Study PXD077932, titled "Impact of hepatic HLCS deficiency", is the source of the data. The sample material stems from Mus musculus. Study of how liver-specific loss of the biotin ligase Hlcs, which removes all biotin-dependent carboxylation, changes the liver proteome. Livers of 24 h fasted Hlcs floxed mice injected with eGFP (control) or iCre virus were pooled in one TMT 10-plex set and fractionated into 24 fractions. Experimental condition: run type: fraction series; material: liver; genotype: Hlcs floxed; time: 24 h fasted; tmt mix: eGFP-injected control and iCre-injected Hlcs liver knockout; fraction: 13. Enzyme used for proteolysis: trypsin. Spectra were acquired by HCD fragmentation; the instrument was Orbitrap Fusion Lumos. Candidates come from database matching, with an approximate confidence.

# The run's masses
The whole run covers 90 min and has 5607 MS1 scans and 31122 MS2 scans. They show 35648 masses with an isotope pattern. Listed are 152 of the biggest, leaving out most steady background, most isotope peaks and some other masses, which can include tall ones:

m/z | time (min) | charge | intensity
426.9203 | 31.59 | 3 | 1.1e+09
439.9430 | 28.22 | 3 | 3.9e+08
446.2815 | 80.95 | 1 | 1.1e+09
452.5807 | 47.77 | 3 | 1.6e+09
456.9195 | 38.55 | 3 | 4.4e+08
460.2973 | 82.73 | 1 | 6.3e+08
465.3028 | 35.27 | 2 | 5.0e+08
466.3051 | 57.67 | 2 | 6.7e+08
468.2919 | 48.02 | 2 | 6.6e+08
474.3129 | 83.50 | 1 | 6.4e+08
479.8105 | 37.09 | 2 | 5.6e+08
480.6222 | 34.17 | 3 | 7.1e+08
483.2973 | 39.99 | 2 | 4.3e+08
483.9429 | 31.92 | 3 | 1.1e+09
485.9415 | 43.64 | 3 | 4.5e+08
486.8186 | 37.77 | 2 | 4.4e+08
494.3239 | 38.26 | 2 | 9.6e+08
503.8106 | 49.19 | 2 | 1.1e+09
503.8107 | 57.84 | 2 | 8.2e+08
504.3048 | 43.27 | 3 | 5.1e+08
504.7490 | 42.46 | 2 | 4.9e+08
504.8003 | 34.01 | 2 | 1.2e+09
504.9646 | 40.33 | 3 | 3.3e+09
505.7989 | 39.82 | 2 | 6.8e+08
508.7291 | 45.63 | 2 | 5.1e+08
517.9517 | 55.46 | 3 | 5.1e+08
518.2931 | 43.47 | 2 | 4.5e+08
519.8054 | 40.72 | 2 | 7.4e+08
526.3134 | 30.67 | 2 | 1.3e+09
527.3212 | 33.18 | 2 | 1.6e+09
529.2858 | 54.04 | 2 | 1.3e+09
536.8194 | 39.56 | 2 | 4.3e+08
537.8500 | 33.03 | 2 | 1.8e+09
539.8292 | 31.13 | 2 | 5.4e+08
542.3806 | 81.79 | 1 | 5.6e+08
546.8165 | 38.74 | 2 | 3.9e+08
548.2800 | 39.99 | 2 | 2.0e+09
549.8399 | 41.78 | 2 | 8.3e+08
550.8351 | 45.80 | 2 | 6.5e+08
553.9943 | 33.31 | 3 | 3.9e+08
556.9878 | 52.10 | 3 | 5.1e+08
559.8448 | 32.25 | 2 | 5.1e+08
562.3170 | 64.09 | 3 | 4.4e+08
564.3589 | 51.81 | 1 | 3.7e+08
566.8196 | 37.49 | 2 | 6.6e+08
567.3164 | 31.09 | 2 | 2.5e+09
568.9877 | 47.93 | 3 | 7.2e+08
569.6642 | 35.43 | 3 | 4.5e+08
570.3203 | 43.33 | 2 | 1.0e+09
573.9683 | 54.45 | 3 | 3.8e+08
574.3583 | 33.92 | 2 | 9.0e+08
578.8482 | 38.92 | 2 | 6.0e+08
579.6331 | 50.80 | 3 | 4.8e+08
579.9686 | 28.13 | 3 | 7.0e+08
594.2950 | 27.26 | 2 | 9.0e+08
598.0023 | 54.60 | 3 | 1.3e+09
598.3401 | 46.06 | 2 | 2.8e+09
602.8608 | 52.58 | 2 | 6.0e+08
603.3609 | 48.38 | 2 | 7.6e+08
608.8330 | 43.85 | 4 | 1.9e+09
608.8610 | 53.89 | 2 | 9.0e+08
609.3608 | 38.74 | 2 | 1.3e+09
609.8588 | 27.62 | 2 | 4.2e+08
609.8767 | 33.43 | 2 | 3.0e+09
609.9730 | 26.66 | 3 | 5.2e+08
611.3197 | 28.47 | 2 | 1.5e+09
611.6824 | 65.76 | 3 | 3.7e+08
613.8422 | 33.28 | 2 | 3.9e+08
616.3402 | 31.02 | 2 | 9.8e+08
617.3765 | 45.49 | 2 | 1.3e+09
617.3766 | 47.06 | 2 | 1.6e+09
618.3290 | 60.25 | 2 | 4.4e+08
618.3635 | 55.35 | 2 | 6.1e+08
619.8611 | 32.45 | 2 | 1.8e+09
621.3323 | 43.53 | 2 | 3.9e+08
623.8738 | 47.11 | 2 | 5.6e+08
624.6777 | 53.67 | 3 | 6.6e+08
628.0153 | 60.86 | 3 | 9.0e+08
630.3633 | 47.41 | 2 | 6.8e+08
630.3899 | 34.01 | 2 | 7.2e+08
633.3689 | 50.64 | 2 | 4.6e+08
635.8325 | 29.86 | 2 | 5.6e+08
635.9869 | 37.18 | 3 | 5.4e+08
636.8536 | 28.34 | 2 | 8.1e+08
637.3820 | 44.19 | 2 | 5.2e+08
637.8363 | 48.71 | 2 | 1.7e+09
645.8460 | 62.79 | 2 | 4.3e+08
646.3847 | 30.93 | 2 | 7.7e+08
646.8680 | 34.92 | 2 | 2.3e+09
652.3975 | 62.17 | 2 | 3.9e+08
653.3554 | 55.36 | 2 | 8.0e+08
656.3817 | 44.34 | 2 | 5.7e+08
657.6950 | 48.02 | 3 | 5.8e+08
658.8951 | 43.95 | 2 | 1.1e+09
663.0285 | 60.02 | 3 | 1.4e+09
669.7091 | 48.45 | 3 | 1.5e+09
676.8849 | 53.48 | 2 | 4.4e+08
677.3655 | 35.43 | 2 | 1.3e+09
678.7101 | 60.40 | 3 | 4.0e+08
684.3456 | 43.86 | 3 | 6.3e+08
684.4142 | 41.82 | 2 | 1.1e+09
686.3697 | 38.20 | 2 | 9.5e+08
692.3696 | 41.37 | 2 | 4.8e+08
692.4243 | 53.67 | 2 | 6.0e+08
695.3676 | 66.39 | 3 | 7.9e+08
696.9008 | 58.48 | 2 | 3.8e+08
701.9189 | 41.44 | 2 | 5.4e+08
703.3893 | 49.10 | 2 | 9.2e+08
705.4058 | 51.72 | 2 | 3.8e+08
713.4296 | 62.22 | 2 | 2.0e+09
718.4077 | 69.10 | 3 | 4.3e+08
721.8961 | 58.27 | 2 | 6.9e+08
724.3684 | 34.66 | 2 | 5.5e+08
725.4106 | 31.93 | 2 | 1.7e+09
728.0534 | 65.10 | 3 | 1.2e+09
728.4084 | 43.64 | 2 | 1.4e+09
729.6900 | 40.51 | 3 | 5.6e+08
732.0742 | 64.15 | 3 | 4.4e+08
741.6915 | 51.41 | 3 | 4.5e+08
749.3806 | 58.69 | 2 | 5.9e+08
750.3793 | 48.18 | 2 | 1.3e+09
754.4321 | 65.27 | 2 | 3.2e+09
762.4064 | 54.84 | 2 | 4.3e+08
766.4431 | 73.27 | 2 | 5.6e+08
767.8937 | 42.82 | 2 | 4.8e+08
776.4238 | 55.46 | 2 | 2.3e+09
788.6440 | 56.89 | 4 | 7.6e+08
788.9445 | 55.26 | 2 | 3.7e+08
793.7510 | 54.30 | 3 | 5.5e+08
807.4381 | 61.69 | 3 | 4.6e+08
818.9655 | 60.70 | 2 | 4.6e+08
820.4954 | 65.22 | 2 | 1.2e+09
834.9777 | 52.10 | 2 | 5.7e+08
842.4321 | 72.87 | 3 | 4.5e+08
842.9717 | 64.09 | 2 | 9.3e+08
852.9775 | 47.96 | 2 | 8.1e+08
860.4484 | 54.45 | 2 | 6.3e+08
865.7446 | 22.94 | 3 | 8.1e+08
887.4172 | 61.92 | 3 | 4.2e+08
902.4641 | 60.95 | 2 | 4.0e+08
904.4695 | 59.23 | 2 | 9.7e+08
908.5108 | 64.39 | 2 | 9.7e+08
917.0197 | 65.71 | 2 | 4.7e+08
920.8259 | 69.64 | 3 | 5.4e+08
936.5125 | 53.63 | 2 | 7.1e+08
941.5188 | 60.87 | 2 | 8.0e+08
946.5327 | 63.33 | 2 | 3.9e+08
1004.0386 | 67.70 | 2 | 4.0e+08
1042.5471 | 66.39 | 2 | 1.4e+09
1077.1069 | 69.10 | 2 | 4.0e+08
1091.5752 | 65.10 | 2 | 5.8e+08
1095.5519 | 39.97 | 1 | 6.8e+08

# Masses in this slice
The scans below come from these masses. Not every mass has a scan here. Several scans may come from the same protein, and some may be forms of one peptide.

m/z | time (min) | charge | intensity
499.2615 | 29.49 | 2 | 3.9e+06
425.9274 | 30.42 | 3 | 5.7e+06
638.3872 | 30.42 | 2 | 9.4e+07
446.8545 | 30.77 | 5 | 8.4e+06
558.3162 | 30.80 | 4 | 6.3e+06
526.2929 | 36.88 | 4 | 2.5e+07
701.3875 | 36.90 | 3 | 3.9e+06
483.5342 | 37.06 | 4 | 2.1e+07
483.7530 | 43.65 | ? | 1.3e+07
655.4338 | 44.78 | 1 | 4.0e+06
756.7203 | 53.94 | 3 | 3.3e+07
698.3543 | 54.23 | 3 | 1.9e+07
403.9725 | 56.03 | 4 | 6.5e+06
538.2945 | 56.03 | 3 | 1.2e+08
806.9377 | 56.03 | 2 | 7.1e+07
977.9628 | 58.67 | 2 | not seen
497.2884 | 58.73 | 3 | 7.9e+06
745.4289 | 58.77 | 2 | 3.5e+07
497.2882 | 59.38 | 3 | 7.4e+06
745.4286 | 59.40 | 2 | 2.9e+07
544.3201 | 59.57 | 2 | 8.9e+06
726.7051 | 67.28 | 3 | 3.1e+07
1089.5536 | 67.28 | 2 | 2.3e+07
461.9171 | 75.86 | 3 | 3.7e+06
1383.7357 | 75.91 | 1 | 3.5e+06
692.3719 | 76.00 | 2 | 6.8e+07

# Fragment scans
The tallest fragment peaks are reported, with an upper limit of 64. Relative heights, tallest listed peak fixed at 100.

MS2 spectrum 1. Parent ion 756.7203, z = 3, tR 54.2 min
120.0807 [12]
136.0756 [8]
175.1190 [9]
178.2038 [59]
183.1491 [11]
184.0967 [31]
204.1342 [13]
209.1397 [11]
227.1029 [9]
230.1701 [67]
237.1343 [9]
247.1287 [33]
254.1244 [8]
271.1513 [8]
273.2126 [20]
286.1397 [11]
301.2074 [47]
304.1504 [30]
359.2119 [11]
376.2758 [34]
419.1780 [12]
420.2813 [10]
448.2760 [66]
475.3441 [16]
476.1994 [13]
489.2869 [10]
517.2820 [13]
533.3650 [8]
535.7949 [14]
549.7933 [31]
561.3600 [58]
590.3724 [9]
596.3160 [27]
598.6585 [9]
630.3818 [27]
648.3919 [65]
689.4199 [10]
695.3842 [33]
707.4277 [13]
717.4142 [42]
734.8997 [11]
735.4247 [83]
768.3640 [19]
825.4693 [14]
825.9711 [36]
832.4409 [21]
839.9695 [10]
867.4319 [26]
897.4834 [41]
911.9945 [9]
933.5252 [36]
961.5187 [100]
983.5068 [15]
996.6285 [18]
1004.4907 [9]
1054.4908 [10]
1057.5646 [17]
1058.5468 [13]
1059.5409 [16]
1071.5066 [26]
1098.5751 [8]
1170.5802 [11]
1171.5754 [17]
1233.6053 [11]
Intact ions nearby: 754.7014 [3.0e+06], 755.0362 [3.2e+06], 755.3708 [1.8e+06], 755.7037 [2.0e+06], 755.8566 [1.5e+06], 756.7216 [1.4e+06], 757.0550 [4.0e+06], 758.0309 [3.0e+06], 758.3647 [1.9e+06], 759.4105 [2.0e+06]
Peak identities: 175.12 y1+; 1054.49 y7+; 630.38 b3+; 717.41 b4+; 832.44 b5+; 689.42 a4+; 136.08 imm Y; 230.17 whole tag
Peptide call: [TMT6plex]-TLWSDPGVQEC[Carbamidomethyl]YDRRR picked at isotope +1, probability 25%

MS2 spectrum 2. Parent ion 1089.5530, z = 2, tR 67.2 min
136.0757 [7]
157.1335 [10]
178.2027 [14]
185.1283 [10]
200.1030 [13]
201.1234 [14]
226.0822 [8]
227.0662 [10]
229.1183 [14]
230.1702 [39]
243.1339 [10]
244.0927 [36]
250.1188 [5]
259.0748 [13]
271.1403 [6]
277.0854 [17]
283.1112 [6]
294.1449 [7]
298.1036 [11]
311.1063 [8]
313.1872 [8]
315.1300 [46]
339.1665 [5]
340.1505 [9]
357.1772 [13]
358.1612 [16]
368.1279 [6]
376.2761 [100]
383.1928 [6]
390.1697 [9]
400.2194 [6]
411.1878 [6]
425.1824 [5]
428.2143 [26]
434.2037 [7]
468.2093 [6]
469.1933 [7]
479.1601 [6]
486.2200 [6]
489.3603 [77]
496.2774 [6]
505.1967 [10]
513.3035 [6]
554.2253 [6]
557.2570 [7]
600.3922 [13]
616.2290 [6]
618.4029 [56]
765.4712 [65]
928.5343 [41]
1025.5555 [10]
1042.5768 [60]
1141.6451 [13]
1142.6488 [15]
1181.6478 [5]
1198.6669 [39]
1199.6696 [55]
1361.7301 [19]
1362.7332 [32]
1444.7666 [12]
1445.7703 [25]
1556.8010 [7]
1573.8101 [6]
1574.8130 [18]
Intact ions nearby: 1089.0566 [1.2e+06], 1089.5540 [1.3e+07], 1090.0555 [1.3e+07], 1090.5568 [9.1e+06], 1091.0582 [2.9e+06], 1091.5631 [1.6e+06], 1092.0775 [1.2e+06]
Peak identities: 376.28 y1+; 489.36 y2+; 618.40 y3+; 765.47 y4+; 928.53 y5+; 1042.58 y6+; 1141.65 y7+; 1198.67 y8+; 1361.73 y9+; 185.13 b2+; 313.19 b3+; 428.21 b4+; 600.39 y3-H2O+; 1025.56 y6-NH3+; 1181.65 y8-NH3+; 1444.77 y10-CH4SO+; 1573.81 y11-CH4SO+; 411.19 b4-NH3+; 157.13 a2+; 400.22 a4+; 200.10 int AQ; 201.12 int DL-CO; 229.12 int DL; 243.13 int LE; 244.09 int QD; 259.07 int EM[Oxidation]-H2O; 271.14 int GVN; 277.09 int EM[Oxidation]; 283.11 int M[Oxidation]Y-CO; 311.11 int M[Oxidation]Y; 315.13 int AQD; 340.15 int DLE-H2O; 357.18 int QDL; 358.16 int DLE; 368.13 int M[Oxidation]YG; 390.17 int LEM[Oxidation]; 425.18 int NYF; 434.20 int YGVN; 486.22 int QDLE; 505.20 int DLEM[Oxidation]; 554.23 int NYFE; 136.08 imm Y; 230.17 whole tag; 1142.65 y7+ isotope; 1199.67 y8+ isotope
Peptide call: IAQDLEM[Oxidation]YGVNYFEIK[TMT6plex], probability 99%

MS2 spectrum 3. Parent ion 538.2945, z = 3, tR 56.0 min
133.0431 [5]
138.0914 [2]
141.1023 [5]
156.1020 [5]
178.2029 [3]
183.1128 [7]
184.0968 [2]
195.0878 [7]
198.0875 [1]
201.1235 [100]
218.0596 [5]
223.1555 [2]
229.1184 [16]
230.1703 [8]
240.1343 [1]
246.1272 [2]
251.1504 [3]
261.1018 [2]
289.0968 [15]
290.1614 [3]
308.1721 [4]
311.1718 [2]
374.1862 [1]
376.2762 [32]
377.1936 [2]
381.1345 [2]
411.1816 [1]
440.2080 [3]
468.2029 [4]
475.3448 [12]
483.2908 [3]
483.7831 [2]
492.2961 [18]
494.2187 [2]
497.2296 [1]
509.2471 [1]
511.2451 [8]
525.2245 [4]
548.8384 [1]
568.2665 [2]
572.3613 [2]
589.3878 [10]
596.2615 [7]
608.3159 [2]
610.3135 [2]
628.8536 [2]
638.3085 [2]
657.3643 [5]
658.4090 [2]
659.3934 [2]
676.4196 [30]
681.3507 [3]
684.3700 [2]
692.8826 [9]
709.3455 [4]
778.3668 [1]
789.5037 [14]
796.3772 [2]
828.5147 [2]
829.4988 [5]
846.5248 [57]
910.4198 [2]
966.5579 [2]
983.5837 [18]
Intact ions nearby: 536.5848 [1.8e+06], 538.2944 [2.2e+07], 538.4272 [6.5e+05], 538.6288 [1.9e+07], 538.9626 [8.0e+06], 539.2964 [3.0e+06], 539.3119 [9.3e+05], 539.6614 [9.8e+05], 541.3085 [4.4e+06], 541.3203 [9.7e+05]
Peak identities: 376.28 y1+; 475.34 y2+; 589.39 y3+; 676.42 y4+; 789.50 y5+; 846.52 y6+; 983.58 y7+; 492.30 y7++; 548.84 y8++; 628.85 y9++; 657.36 y10++; 692.88 y11++; 229.12 b2+; 572.36 y3-NH3+; 658.41 y4-H2O+; 659.39 y4-NH3+; 828.51 y6-H2O+; 829.50 y6-NH3+; 966.56 y7-NH3+; 483.29 y7-H2O++; 483.78 y7-NH3++; 684.37 y11-NH3++; 201.12 a2+; 195.09 int HG; 218.06 int GC[Carbamidomethyl]; 223.16 int IH-CO; 251.15 int IH; 289.10 int AGC[Carbamidomethyl]; 308.17 int IHG; 411.18 int C[Carbamidomethyl]IH; 468.20 int GC[Carbamidomethyl]IH; 133.04 imm C(cam); 230.17 whole tag
Peptide call: DLAGC[Carbamidomethyl]IHGLSNVK[TMT6plex], probability 99%

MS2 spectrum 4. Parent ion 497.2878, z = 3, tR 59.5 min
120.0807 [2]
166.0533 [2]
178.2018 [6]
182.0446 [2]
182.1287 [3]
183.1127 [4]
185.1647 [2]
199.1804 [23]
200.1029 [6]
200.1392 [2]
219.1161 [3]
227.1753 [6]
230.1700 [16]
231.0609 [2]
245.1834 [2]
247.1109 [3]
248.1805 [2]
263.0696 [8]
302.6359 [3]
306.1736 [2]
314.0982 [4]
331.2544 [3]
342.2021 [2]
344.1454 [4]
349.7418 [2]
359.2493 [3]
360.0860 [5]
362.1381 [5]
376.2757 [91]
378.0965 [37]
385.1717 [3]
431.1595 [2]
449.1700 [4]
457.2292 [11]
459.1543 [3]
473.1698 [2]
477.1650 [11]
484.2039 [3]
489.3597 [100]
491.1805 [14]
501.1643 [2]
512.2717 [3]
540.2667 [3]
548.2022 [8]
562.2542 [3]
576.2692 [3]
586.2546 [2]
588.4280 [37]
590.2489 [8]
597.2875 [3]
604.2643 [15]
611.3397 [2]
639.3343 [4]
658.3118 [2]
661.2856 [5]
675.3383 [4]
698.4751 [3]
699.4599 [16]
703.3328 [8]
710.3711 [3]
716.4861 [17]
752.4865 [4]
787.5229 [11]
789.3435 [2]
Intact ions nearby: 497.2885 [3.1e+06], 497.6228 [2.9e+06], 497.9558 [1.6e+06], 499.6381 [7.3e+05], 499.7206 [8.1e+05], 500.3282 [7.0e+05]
Peak identities: 376.28 y1+; 489.36 y2+; 245.18 y2++; 588.43 y3+; 716.49 y4+; 787.52 y5+; 227.18 b2+; 342.20 b3+; 457.23 b4+; 604.26 b5+; 703.33 b6+; 359.25 y1-NH3+; 698.48 y4-H2O+; 699.46 y4-NH3+; 540.27 b5-CH4SO+; 586.25 b5-H2O+; 639.33 b6-CH4SO+; 710.37 b7-CH4SO+; 199.18 a2+; 576.27 a5+; 675.34 a6+; 200.10 int AQ; 219.12 int M[Oxidation]V-CO; 231.06 int DD; 247.11 int M[Oxidation]V; 263.07 int DM[Oxidation]; 344.15 int IDD; 362.14 int DM[Oxidation]V; 378.10 int DDM[Oxidation]; 477.17 int DDM[Oxidation]V; 491.18 int IDDM[Oxidation]; 230.17 whole tag
Peptide call: LIDDM[Oxidation]VAQVLK[TMT6plex], probability 99%

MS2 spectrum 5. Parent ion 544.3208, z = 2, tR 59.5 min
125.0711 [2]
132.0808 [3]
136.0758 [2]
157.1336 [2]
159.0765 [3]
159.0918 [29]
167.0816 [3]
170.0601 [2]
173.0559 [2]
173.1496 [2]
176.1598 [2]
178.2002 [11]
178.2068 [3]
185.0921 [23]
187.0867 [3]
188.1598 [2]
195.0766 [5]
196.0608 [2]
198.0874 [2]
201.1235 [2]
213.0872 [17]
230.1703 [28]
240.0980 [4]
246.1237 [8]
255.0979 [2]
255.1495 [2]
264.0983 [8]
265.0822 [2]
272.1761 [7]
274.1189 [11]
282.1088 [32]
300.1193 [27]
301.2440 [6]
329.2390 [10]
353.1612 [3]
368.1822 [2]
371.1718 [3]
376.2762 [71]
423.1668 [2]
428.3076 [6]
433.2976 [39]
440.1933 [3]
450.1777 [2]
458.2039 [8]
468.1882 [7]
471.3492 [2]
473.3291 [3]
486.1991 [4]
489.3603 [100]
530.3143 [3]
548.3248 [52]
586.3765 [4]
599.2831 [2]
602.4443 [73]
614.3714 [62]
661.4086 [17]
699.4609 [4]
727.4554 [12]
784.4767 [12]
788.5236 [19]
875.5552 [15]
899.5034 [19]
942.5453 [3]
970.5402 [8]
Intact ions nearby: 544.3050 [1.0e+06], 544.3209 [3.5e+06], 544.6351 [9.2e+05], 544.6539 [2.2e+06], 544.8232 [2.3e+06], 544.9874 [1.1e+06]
Peak identities: 376.28 y1+; 489.36 y2+; 602.44 y3+; 788.52 y4+; 875.56 y5+; 213.09 b2+; 300.12 b3+; 486.20 b4+; 599.28 b5+; 471.35 y2-H2O+; 195.08 b2-H2O+; 282.11 b3-H2O+; 468.19 b4-H2O+; 185.09 a2+; 458.20 a4+; 246.12 int SW-CO; 274.12 int SW; 353.16 int PSW-H2O; 371.17 int PSW; 159.09 imm W; 230.17 whole tag
Peptide call: DPSWIIK[TMT6plex], probability 98%

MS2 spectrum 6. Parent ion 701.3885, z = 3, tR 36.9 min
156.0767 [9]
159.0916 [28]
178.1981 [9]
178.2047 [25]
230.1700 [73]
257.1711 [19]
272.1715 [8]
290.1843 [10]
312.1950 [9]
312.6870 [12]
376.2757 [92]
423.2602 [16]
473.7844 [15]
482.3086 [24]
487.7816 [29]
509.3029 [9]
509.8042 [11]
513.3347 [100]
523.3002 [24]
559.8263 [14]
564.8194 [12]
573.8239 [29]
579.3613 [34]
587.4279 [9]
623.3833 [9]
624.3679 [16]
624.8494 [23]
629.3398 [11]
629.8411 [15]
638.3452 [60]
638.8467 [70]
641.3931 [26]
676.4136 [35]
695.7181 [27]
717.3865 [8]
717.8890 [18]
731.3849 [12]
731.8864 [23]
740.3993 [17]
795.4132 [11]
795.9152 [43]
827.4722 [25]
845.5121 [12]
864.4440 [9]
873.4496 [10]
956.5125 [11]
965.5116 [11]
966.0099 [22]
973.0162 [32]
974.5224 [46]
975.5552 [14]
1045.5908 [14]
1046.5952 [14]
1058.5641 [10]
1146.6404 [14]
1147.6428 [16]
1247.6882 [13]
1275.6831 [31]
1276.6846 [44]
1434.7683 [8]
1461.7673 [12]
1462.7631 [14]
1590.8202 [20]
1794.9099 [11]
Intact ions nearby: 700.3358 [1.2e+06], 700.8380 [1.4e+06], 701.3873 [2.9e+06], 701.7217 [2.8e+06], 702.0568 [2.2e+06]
Peak identities: 376.28 y1+; 513.33 y2+; 257.17 y2++; 641.39 y3+; 827.47 y4+; 956.51 y5+; 587.43 b1+; 845.51 b3+; 423.26 b3++; 487.78 b4++; 1045.59 b5+; 523.30 b5++; 1146.64 b6+; 573.82 b6++; 1275.68 b7+; 638.35 b7++; 1461.77 b8+; 731.38 b8++; 795.41 b9++; 623.38 y3-H2O+; 624.37 y3-NH3+; 312.69 y3-NH3++; 564.82 b6-H2O++; 629.34 b7-H2O++; 1247.69 a7+; 695.72 precursor-NH3+++; 159.09 imm W; 230.17 whole tag; 629.84 b7-H2O++ isotope; 638.85 b7++ isotope; 1046.60 b5+ isotope; 1147.64 b6+ isotope; 1276.68 b7+ isotope; 1462.76 b8+ isotope
Peptide call: [TMT6plex]-K[TMT6plex]EEEATEWQHK[TMT6plex], probability 99%

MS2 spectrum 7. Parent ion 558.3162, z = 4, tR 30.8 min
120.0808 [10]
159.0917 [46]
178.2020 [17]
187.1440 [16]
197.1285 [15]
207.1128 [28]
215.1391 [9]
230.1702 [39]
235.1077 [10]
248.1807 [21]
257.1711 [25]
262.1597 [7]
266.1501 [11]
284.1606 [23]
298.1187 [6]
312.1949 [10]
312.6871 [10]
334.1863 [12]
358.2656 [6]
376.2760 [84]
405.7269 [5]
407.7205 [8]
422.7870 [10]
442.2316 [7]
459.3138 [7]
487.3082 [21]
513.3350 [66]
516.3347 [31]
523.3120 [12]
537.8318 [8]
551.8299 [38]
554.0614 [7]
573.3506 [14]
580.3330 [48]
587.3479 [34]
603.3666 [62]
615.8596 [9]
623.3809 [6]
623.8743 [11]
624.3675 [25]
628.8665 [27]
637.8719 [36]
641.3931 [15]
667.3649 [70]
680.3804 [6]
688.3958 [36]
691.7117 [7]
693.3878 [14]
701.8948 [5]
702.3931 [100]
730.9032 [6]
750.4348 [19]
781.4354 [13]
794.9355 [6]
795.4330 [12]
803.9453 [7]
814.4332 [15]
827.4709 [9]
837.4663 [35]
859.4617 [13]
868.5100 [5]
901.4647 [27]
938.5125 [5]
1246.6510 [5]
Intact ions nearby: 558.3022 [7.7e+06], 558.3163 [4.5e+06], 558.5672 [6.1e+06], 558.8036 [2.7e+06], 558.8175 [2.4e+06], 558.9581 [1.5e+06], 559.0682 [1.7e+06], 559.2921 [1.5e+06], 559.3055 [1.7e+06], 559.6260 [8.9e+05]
Relative to scan 6, the neutral mass is about 128.09 Da heavier. The peaks in common include scan 6's y1+, y2+, y2++, y3+ and y4+. Moved by the same mass, divided by the ion's charge: that scan's b3++ to 487.31 (b4++ here), b4++ to 551.83 (b5++ here), b5++ to 587.35 (b6++ here), b6++ to 637.87 (b7++ here), b7++ to 702.39 (b8++ here).
Peak identities: 376.28 y1+; 513.34 y2+; 257.17 y2++; 641.39 y3+; 827.47 y4+; 358.27 b1+; 422.79 b3++; 487.31 b4++; 551.83 b5++; 587.35 b6++; 637.87 b7++; 702.39 b8++; 795.43 b9++; 859.46 b10++; 623.38 y3-H2O+; 624.37 y3-NH3+; 312.69 y3-NH3++; 405.73 y4-NH3++; 938.51 y5-H2O+; 628.87 b7-H2O++; 693.39 b8-H2O++; 554.06 precursor-NH3++++; 159.09 imm W; 230.17 whole tag
Peptide call: [TMT6plex]-KK[TMT6plex]EEEATEWQHK[TMT6plex], probability 99%

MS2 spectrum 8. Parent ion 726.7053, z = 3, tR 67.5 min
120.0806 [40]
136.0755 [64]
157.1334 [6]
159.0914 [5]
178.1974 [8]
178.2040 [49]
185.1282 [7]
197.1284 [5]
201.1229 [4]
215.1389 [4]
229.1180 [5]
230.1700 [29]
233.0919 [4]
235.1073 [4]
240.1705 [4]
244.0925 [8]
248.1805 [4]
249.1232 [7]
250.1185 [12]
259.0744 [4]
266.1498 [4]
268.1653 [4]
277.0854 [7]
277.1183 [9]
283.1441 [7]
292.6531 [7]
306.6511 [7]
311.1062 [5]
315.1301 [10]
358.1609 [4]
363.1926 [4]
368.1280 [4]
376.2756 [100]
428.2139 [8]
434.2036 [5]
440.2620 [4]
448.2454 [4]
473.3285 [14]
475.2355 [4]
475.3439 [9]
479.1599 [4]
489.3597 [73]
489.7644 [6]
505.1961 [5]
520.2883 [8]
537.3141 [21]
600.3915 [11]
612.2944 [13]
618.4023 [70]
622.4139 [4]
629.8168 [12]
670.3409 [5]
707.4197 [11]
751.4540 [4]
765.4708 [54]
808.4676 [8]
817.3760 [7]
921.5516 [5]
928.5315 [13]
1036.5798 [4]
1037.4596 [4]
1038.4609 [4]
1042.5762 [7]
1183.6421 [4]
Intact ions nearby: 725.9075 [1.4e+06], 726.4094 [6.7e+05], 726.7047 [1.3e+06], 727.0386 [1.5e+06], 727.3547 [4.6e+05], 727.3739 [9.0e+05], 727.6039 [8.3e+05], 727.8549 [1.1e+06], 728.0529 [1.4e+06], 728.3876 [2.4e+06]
Same neutral mass as scan 2, in a different charge state and at about the same time. The peaks in common include scan 2's b2+, b4+, y1+, y2+, y3+, y4+, y5+ and y6+.
Peak identities: 376.28 y1+; 489.36 y2+; 618.40 y3+; 765.47 y4+; 928.53 y5+; 1042.58 y6+; 185.13 b2+; 428.21 b4+; 670.34 b6+; 817.38 b7+; 1037.46 b9+; 600.39 y3-H2O+; 157.13 a2+; 201.12 int DL-CO; 229.12 int DL; 244.09 int QD; 249.12 int FE-CO; 259.07 int EM[Oxidation]-H2O; 277.09 int EM[Oxidation]; 277.12 int FE; 311.11 int M[Oxidation]Y; 315.13 int AQD; 358.16 int DLE; 368.13 int M[Oxidation]YG; 434.20 int YGVN; 505.20 int DLEM[Oxidation]; 120.08 imm F; 136.08 imm Y; 230.17 whole tag; 1038.46 b9+ isotope
Peptide call: IAQDLEM[Oxidation]YGVNYFEIK[TMT6plex], probability 99%

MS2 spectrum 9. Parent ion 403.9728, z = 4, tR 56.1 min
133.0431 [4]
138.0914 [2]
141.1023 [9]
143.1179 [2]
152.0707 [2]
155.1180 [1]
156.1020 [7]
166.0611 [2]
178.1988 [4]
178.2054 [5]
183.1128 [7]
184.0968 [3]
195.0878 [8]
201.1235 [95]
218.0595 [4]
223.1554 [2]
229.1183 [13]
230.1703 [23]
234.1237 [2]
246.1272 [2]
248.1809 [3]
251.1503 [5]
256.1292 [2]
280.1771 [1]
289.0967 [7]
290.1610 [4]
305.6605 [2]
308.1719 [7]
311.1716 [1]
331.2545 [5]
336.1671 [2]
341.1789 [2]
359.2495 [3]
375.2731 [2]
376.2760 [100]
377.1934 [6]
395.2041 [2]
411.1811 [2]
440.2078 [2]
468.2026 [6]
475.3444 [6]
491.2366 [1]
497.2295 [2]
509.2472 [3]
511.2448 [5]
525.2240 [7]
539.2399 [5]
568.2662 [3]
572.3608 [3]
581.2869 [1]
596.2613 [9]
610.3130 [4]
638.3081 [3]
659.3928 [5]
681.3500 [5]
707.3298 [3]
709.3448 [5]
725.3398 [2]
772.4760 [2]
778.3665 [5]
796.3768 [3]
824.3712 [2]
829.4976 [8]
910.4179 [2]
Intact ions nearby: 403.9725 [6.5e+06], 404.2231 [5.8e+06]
Same neutral mass as scan 3, at another charge and at about the same time. Shared peaks include that scan's b2+, y1+ and y2+.
Peak identities: 376.28 y1+; 475.34 y2+; 229.12 b2+; 824.37 b8+; 359.25 y1-NH3+; 572.36 y3-NH3+; 659.39 y4-NH3+; 772.48 y5-NH3+; 829.50 y6-NH3+; 201.12 a2+; 796.38 a8+; 195.09 int HG; 218.06 int GC[Carbamidomethyl]; 223.16 int IH-CO; 251.15 int IH; 289.10 int AGC[Carbamidomethyl]; 308.17 int IHG; 395.20 int HGLS; 411.18 int C[Carbamidomethyl]IH; 468.20 int GC[Carbamidomethyl]IH; 133.04 imm C(cam); 230.17 whole tag
Peptide call: DLAGC[Carbamidomethyl]IHGLSNVK[TMT6plex], probability 55%

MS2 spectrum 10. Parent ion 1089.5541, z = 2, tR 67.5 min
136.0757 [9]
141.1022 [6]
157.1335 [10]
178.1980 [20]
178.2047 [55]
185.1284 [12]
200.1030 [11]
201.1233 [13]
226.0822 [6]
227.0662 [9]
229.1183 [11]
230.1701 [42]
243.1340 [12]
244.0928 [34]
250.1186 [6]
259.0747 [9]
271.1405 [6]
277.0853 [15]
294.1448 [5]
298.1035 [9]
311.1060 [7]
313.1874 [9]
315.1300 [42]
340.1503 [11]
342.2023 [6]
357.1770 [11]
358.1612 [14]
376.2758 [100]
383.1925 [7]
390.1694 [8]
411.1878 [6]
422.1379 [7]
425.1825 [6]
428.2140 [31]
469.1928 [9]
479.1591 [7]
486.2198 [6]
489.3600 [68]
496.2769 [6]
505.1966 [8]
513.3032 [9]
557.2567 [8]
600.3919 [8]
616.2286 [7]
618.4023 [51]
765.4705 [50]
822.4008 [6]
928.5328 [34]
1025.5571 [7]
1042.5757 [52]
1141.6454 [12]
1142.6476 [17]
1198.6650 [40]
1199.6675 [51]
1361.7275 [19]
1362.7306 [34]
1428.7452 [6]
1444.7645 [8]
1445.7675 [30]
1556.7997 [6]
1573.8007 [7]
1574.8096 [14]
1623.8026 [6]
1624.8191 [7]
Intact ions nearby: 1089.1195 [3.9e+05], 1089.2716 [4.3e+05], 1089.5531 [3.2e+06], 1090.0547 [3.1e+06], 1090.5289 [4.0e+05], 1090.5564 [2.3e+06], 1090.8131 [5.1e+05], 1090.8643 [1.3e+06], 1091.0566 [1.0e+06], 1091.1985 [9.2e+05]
Same neutral mass as scan 8, in a different charge state and at about the same time. Recurring here: that scan's b2+, b4+, y1+, y2+, y3+, y4+, y5+ and y6+.
Peak identities: 376.28 y1+; 489.36 y2+; 618.40 y3+; 765.47 y4+; 928.53 y5+; 1042.58 y6+; 1141.65 y7+; 1198.67 y8+; 1361.73 y9+; 185.13 b2+; 313.19 b3+; 428.21 b4+; 600.39 y3-H2O+; 1025.56 y6-NH3+; 1444.76 y10-CH4SO+; 1573.80 y11-CH4SO+; 411.19 b4-NH3+; 157.13 a2+; 200.10 int AQ; 201.12 int DL-CO; 229.12 int DL; 243.13 int LE; 244.09 int QD; 259.07 int EM[Oxidation]-H2O; 271.14 int GVN; 277.09 int EM[Oxidation]; 311.11 int M[Oxidation]Y; 315.13 int AQD; 340.15 int DLE-H2O; 357.18 int QDL; 358.16 int DLE; 390.17 int LEM[Oxidation]; 425.18 int NYF; 486.22 int QDLE; 505.20 int DLEM[Oxidation]; 136.08 imm Y; 230.17 whole tag; 1142.65 y7+ isotope; 1199.67 y8+ isotope
Peptide call: IAQDLEM[Oxidation]YGVNYFEIK[TMT6plex], probability 99%

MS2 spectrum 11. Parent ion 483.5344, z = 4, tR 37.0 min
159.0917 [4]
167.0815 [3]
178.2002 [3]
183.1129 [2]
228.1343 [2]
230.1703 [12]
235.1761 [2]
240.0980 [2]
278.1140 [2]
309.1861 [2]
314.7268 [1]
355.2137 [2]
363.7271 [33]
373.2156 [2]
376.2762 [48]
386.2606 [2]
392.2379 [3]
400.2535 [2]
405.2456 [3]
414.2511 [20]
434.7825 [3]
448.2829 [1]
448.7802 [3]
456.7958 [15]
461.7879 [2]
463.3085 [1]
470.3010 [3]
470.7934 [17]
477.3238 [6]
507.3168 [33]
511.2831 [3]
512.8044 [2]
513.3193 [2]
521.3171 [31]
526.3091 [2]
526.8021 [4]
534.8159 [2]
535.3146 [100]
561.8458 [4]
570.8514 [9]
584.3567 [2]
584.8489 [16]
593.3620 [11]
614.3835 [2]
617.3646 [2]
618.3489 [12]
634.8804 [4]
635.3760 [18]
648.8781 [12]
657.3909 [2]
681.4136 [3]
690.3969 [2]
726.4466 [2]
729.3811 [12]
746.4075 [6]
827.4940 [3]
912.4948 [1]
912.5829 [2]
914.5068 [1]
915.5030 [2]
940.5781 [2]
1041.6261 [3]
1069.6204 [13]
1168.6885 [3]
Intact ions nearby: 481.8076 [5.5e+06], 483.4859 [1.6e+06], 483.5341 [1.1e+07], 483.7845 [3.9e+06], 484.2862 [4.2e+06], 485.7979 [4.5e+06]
Peak identities: 376.28 y1+; 507.32 y2+; 635.38 y3+; 726.45 b4+; 363.73 b4++; 827.49 b5+; 414.25 b5++; 940.58 b6+; 470.79 b6++; 1069.62 b7+; 535.31 b7++; 1168.69 b8+; 584.85 b8++; 648.88 b9++; 617.36 y3-H2O+; 618.35 y3-NH3+; 746.41 y4-NH3+; 355.21 b4-NH3++; 405.25 b5-H2O++; 461.79 b6-H2O++; 526.31 b7-H2O++; 526.80 b7-NH3++; 912.58 a6+; 1041.63 a7+; 228.13 int VQ; 230.17 whole tag
Peptide call: RK[TMT6plex]PDTIEVQQMK[TMT6plex], probability 99%

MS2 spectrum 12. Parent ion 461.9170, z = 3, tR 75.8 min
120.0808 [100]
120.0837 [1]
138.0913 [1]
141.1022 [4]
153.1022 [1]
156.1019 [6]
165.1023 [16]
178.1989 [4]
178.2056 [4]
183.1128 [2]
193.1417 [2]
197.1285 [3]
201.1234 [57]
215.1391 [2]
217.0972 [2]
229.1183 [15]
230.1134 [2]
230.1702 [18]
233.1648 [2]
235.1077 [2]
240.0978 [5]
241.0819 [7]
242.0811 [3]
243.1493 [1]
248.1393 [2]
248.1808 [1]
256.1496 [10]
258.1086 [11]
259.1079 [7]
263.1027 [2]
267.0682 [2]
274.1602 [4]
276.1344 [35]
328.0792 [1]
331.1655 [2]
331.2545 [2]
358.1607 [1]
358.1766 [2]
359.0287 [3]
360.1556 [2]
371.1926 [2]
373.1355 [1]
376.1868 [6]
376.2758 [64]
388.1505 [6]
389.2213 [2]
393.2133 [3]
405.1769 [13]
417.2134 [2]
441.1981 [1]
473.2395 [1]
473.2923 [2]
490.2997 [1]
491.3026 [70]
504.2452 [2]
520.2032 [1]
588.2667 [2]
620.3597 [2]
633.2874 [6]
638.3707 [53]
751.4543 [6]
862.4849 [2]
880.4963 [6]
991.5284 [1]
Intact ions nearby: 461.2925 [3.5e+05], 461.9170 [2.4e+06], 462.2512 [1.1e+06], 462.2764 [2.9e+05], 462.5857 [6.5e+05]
Peak identities: 376.28 y1+; 491.30 y2+; 638.37 y3+; 751.45 y4+; 880.50 y5+; 229.12 b2+; 376.19 b3+; 504.25 b4+; 633.29 b5+; 473.29 y2-H2O+; 620.36 y3-H2O+; 862.48 y5-H2O+; 991.53 y6-NH3+; 358.18 b3-H2O+; 201.12 a2+; 230.11 int QE-CO; 235.11 int FD-CO; 240.10 int QE-H2O; 248.14 int FQ-CO; 258.11 int QE; 263.10 int FD; 276.13 int FQ; 371.19 int QEI; 389.22 int IFQ; 405.18 int FQE; 120.08 imm F; 230.17 whole tag
Peptide call: DIFQEIFDK[TMT6plex], probability 99%

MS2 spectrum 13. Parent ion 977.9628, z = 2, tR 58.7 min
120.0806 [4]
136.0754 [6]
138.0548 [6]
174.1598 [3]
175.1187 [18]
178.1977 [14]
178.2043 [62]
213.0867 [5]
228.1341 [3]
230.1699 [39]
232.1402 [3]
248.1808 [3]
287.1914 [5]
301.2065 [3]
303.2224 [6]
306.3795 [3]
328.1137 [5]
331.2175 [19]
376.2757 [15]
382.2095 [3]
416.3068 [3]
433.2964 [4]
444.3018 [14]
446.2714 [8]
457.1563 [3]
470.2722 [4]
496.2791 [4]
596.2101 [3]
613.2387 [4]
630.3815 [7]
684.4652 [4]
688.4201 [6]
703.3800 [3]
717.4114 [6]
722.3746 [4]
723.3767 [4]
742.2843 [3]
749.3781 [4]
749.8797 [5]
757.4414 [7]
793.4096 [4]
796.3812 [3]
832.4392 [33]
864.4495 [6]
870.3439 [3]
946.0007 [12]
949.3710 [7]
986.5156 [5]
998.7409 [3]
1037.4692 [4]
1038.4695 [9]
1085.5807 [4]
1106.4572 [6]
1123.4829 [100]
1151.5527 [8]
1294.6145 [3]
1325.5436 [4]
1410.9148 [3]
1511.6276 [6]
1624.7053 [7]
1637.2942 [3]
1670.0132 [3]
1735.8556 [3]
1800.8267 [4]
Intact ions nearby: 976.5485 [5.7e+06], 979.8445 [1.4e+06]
Peak identities: 175.12 y1+; 613.24 y4+; 742.28 y5+; 870.34 y6+; 1123.48 y9+; 1325.54 y11+; 1511.63 y12+; 1624.71 y13+; 331.22 b1+; 444.30 b2+; 630.38 b3+; 717.41 b4+; 832.44 b5+; 986.52 b7+; 1085.58 b8+; 596.21 y4-NH3+; 1106.46 y9-NH3+; 303.22 a1+; 416.31 a2+; 213.09 int DP; 228.13 int VQ; 382.21 int PGVQ; 136.08 imm Y; 230.17 whole tag
Peptide call: [TMT6plex]-TLWSDPGVQEC[Carbamidomethyl]YDR, probability 99%

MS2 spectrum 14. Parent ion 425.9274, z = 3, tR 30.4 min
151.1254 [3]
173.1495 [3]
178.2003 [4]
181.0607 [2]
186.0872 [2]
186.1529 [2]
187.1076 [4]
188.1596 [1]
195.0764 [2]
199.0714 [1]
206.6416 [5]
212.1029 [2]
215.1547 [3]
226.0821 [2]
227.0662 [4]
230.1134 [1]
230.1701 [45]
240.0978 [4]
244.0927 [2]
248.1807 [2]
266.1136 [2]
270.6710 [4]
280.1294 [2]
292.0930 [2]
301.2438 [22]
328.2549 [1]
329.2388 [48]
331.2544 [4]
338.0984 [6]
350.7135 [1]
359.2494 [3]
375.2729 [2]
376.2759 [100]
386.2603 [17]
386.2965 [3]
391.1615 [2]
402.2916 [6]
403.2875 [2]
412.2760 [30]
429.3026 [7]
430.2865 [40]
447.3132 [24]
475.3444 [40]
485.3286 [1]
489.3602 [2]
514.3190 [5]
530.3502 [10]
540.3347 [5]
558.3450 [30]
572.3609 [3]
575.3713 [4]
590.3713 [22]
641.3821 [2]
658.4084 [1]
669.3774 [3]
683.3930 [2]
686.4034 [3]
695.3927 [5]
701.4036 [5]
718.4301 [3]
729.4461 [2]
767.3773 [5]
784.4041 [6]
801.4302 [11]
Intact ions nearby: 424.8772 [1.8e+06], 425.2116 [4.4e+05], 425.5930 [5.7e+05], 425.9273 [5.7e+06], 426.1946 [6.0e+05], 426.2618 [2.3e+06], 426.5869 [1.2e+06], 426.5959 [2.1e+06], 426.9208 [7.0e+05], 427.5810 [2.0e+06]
Peak identities: 376.28 y1+; 475.34 y2+; 590.37 y3+; 718.43 y4+; 329.24 b1+; 430.29 b2+; 558.35 b3+; 686.40 b4+; 801.43 b5+; 359.25 y1-NH3+; 572.36 y3-H2O+; 701.40 y4-NH3+; 350.71 y4-H2O++; 412.28 b2-H2O+; 540.33 b3-H2O+; 669.38 b4-NH3+; 784.40 b5-NH3+; 301.24 a1+; 402.29 a2+; 530.35 a3+; 658.41 a4+; 212.10 int TQ-H2O; 230.11 int TQ; 244.09 int QD; 230.17 whole tag
Peptide call: [TMT6plex]-VTQQDVK[TMT6plex], probability 99%

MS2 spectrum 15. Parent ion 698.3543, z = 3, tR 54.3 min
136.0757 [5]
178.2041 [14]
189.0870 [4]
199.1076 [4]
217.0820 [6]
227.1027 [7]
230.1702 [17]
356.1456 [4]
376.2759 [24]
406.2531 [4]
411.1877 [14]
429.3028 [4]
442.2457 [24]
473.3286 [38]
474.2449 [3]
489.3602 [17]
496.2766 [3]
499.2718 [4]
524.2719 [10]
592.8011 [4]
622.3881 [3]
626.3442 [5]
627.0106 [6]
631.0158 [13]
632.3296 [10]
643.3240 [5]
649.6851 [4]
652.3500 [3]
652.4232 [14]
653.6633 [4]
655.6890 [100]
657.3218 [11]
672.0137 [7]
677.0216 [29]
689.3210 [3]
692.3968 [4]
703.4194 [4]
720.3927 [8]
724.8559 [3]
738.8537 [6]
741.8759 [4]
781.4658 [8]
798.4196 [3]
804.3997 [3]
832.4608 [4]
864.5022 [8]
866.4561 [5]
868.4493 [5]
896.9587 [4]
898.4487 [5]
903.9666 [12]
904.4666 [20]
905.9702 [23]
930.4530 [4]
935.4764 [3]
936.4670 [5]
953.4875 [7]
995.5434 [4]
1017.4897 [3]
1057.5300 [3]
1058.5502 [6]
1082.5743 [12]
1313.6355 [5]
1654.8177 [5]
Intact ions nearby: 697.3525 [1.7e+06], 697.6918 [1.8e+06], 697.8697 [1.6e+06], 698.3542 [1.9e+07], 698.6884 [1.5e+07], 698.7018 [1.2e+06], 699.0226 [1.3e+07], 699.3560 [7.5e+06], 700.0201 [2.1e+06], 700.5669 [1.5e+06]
Peak identities: 376.28 y1+; 489.36 y2+; 652.42 y3+; 781.47 y4+; 703.42 b4+; 832.46 b5+; 474.24 b6++; 864.50 y5-CH4SO+; 995.54 y6-CH4SO+; 1082.57 y7-CH4SO+; 930.45 b6-NH3+; 1017.49 b7-NH3+; 677.02 precursor-CH4SO+++; 136.08 imm Y; 230.17 whole tag
Peptide call: [TMT6plex]-GM[Oxidation]LREDSMM[Oxidation]EYLK[TMT6plex], probability 45% / [TMT6plex]-GM[Oxidation]LREDSM[Oxidation]MEYLK[TMT6plex], probability 40%
The doubt is over which residue is modified.

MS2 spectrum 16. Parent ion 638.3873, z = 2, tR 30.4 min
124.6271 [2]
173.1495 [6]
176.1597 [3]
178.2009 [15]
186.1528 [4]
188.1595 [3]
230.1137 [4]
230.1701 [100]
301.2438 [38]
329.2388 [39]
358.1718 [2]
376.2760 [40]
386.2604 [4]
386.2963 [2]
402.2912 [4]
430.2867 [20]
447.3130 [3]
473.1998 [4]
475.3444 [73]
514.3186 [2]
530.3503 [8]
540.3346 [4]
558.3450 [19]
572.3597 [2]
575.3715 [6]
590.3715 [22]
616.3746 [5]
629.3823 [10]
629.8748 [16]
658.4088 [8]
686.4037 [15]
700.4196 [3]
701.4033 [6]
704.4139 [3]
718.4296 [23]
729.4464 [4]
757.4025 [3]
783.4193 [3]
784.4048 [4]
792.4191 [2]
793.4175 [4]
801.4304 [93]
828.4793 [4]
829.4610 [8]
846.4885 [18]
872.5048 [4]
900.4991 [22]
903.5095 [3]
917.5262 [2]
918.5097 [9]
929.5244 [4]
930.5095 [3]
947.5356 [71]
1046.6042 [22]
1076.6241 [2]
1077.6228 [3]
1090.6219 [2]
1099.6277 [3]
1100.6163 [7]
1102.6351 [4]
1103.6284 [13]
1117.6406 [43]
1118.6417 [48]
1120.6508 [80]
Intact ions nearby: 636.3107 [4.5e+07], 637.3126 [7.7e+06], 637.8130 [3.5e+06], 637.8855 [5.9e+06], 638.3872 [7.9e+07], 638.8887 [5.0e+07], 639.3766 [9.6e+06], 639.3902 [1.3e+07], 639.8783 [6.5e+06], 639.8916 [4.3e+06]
The same neutral mass as scan 14, in a different charge state and at about the same time. Recurring here: that scan's b2+, b3+, b4+, b5+, y1+, y2+, y3+ and y4+.
Peak identities: 376.28 y1+; 475.34 y2+; 590.37 y3+; 718.43 y4+; 846.49 y5+; 947.54 y6+; 329.24 b1+; 430.29 b2+; 558.35 b3+; 686.40 b4+; 801.43 b5+; 900.50 b6+; 572.36 y3-H2O+; 700.42 y4-H2O+; 701.40 y4-NH3+; 828.48 y5-H2O+; 829.46 y5-NH3+; 929.52 y6-H2O+; 930.51 y6-NH3+; 540.33 b3-H2O+; 783.42 b5-H2O+; 784.40 b5-NH3+; 301.24 a1+; 402.29 a2+; 530.35 a3+; 658.41 a4+; 872.50 a6+; 629.38 precursor-H2O++; 629.87 precursor-NH3++; 230.11 int TQ; 358.17 int TQQ; 473.20 int TQQD; 230.17 whole tag
Peptide call: [TMT6plex]-VTQQDVK[TMT6plex], probability 99%

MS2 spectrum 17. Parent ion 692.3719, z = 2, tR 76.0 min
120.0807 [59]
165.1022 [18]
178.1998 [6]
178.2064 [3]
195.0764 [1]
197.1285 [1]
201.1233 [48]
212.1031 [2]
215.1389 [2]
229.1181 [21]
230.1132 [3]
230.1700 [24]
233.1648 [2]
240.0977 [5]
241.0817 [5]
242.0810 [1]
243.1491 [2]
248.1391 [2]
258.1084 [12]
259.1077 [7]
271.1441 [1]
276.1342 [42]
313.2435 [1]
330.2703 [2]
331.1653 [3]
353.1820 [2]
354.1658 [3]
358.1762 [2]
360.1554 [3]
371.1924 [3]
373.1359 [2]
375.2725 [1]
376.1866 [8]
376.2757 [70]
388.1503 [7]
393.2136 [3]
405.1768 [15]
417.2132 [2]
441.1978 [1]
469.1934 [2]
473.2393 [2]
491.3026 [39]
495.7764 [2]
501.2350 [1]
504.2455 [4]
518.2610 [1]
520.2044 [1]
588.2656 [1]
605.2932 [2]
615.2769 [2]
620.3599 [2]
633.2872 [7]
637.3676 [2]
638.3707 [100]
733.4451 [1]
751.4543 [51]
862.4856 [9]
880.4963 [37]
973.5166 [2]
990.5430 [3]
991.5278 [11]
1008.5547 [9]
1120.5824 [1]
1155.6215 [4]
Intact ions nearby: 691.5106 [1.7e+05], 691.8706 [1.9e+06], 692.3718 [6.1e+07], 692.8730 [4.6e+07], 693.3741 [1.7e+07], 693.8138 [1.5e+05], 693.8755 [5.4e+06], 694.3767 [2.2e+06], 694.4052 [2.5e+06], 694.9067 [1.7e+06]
The same neutral mass as scan 12, in a different charge state and at about the same time. The peaks in common include that scan's b3+, b4+, b5+, y1+, y2+, y3+, y4+ and y5+.
Peak identities: 376.28 y1+; 491.30 y2+; 638.37 y3+; 751.45 y4+; 880.50 y5+; 1008.55 y6+; 1155.62 y7+; 229.12 b2+; 376.19 b3+; 504.25 b4+; 633.29 b5+; 620.36 y3-H2O+; 733.45 y4-H2O+; 862.49 y5-H2O+; 990.54 y6-H2O+; 991.53 y6-NH3+; 495.78 y6-H2O++; 358.18 b3-H2O+; 615.28 b5-H2O+; 201.12 a2+; 605.29 a5+; 230.11 int QE-CO; 240.10 int QE-H2O; 248.14 int FQ-CO; 258.11 int QE; 276.13 int FQ; 353.18 int QEI-H2O; 371.19 int QEI; 405.18 int FQE; 518.26 int IFQE; 120.08 imm F; 230.17 whole tag
Peptide call: DIFQEIFDK[TMT6plex], probability 99%

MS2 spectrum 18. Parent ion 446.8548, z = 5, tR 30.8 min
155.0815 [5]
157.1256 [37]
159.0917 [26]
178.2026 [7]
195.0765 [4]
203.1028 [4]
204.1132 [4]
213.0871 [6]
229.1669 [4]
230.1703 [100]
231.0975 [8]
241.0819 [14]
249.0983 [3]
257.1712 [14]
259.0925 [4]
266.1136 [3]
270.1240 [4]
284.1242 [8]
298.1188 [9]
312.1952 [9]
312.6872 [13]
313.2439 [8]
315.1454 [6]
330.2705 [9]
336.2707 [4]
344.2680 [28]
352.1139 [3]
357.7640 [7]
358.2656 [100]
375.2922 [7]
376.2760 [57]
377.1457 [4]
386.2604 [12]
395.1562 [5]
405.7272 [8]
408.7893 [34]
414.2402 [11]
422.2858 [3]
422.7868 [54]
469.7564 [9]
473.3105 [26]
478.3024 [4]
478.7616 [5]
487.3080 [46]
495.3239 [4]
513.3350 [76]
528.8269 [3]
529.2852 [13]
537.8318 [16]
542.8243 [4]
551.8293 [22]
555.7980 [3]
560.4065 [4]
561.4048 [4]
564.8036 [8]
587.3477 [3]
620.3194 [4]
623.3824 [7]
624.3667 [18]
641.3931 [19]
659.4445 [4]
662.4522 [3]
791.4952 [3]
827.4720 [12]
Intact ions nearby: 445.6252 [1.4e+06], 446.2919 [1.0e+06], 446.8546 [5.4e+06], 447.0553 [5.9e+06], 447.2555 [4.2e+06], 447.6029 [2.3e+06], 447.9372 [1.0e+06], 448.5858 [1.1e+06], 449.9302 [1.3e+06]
The same neutral mass as scan 7, in a different charge state and at about the same time. The peaks in common include that scan's b4++, b5++, b6++, y1+, y2+, y2++, y3+ and y4+.
Peak identities: 376.28 y1+; 513.34 y2+; 257.17 y2++; 641.39 y3+; 827.47 y4+; 414.24 y4++; 478.76 y5++; 529.29 y6++; 564.80 y7++; 358.27 b1+; 422.79 b3++; 487.31 b4++; 551.83 b5++; 587.35 b6++; 495.32 y2-H2O+; 623.38 y3-H2O+; 624.37 y3-NH3+; 312.69 y3-NH3++; 405.73 y4-NH3++; 469.76 y5-H2O++; 555.80 y7-H2O++; 620.32 y8-H2O++; 478.30 b4-H2O++; 542.82 b5-H2O++; 330.27 a1+; 203.10 int TE-CO; 213.09 int TE-H2O; 231.10 int TE; 241.08 int EE-H2O; 259.09 int EE; 315.15 int WQ; 159.09 imm W; 230.17 whole tag
Peptide call: [TMT6plex]-KK[TMT6plex]EEEATEWQHK[TMT6plex], probability 85% / K[TMT6plex]K[TMT6plex]EEEATEWQHK[TMT6plex], probability 15%
The doubt is over which residue is modified.

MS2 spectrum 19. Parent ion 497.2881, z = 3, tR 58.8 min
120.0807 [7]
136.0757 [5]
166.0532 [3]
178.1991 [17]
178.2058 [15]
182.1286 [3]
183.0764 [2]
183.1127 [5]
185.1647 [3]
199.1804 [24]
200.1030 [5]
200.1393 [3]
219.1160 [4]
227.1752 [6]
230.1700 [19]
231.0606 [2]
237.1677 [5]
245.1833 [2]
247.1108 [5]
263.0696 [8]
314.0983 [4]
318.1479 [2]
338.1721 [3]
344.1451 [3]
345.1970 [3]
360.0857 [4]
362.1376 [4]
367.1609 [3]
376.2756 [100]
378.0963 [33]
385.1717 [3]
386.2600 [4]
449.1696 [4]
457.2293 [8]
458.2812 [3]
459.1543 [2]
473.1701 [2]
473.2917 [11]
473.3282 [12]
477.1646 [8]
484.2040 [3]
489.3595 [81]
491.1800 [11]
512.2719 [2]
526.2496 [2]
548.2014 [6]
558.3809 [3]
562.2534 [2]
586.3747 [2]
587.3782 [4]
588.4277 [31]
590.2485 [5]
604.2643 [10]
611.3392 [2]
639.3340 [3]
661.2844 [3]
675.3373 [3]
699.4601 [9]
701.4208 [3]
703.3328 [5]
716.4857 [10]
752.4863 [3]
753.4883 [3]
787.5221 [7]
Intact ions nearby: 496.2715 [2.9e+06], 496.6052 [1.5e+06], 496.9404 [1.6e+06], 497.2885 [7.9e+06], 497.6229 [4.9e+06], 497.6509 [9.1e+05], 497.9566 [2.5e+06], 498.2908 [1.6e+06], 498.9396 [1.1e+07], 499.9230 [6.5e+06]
The same precursor as scan 4. Shared peaks include scan 4's b5+, b6+, y1+, y2+, y2++, y3+, y4+ and y5+.
Peak identities: 376.28 y1+; 489.36 y2+; 245.18 y2++; 588.43 y3+; 716.49 y4+; 787.52 y5+; 227.18 b2+; 457.23 b4+; 604.26 b5+; 703.33 b6+; 699.46 y4-NH3+; 639.33 b6-CH4SO+; 199.18 a2+; 675.34 a6+; 200.10 int AQ; 219.12 int M[Oxidation]V-CO; 231.06 int DD; 247.11 int M[Oxidation]V; 263.07 int DM[Oxidation]; 318.15 int M[Oxidation]VA; 344.15 int IDD; 362.14 int DM[Oxidation]V; 378.10 int DDM[Oxidation]; 477.16 int DDM[Oxidation]V; 491.18 int IDDM[Oxidation]; 230.17 whole tag
Peptide call: LIDDM[Oxidation]VAQVLK[TMT6plex], probability 99%

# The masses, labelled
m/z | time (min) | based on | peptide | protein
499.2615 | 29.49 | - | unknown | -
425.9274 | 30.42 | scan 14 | [TMT6plex]-VTQQDVK[TMT6plex] | Rdx
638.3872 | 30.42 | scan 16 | [TMT6plex]-VTQQDVK[TMT6plex] | Rdx
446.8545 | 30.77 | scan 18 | [TMT6plex]-KK[TMT6plex]EEEATEWQHK[TMT6plex] (site uncertain) | Rdx
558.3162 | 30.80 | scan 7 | [TMT6plex]-KK[TMT6plex]EEEATEWQHK[TMT6plex] | Rdx
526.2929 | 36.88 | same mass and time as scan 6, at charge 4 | [TMT6plex]-K[TMT6plex]EEEATEWQHK[TMT6plex] | Rdx
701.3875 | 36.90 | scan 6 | [TMT6plex]-K[TMT6plex]EEEATEWQHK[TMT6plex] | Rdx
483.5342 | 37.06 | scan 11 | RK[TMT6plex]PDTIEVQQMK[TMT6plex] | Rdx (or a close relative)
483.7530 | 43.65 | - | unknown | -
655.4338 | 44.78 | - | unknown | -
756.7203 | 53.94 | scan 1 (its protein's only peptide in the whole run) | [TMT6plex]-TLWSDPGVQEC[Carbamidomethyl]YDRRR picked at isotope +1 (only a guess) | Gna11, if the peptide is right (rests on one peptide)
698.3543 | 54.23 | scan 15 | [TMT6plex]-GM[Oxidation]LREDSMM[Oxidation]EYLK[TMT6plex] (site uncertain) | Rdx
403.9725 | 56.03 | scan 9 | DLAGC[Carbamidomethyl]IHGLSNVK[TMT6plex] (uncertain) | Idh2, if the peptide is right
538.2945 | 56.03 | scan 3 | DLAGC[Carbamidomethyl]IHGLSNVK[TMT6plex] | Idh2
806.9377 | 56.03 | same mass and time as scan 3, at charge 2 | DLAGC[Carbamidomethyl]IHGLSNVK[TMT6plex] | Idh2
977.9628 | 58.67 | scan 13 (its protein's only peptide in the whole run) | [TMT6plex]-TLWSDPGVQEC[Carbamidomethyl]YDR | Gna11 (rests on one peptide)
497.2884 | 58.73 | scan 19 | LIDDM[Oxidation]VAQVLK[TMT6plex] | Idh2
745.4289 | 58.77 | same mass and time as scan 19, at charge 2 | LIDDM[Oxidation]VAQVLK[TMT6plex] | Idh2
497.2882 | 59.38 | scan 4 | LIDDM[Oxidation]VAQVLK[TMT6plex] | Idh2
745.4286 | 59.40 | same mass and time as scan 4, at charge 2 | LIDDM[Oxidation]VAQVLK[TMT6plex] | Idh2
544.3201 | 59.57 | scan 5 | DPSWIIK[TMT6plex] | Pitrm1
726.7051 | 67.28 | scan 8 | IAQDLEM[Oxidation]YGVNYFEIK[TMT6plex] | Rdx
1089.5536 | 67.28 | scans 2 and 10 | IAQDLEM[Oxidation]YGVNYFEIK[TMT6plex] | Rdx
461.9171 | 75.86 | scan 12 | DIFQEIFDK[TMT6plex] | Idh2
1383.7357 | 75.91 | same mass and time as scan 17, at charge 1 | DIFQEIFDK[TMT6plex] | Idh2
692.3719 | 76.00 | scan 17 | DIFQEIFDK[TMT6plex] | Idh2

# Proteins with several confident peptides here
- Scans 2, 6, 7, 8, 10, 11, 14, 15, 16 and 18: 6 peptides of Radixin (Rdx, P26043). These scans cover residues 65-71, 181-209, 295-306 and 437-448 of its 583 residues. 1 of the peptides could also come from a close relative.
- Scans 3, 4, 12, 17 and 19: 3 peptides of Isocitrate dehydrogenase [NADP], mitochondrial (Idh2, P54071). These scans cover residues 264-272, 289-299 and 414-426 of its 452 residues. Scan 9 may belong here too.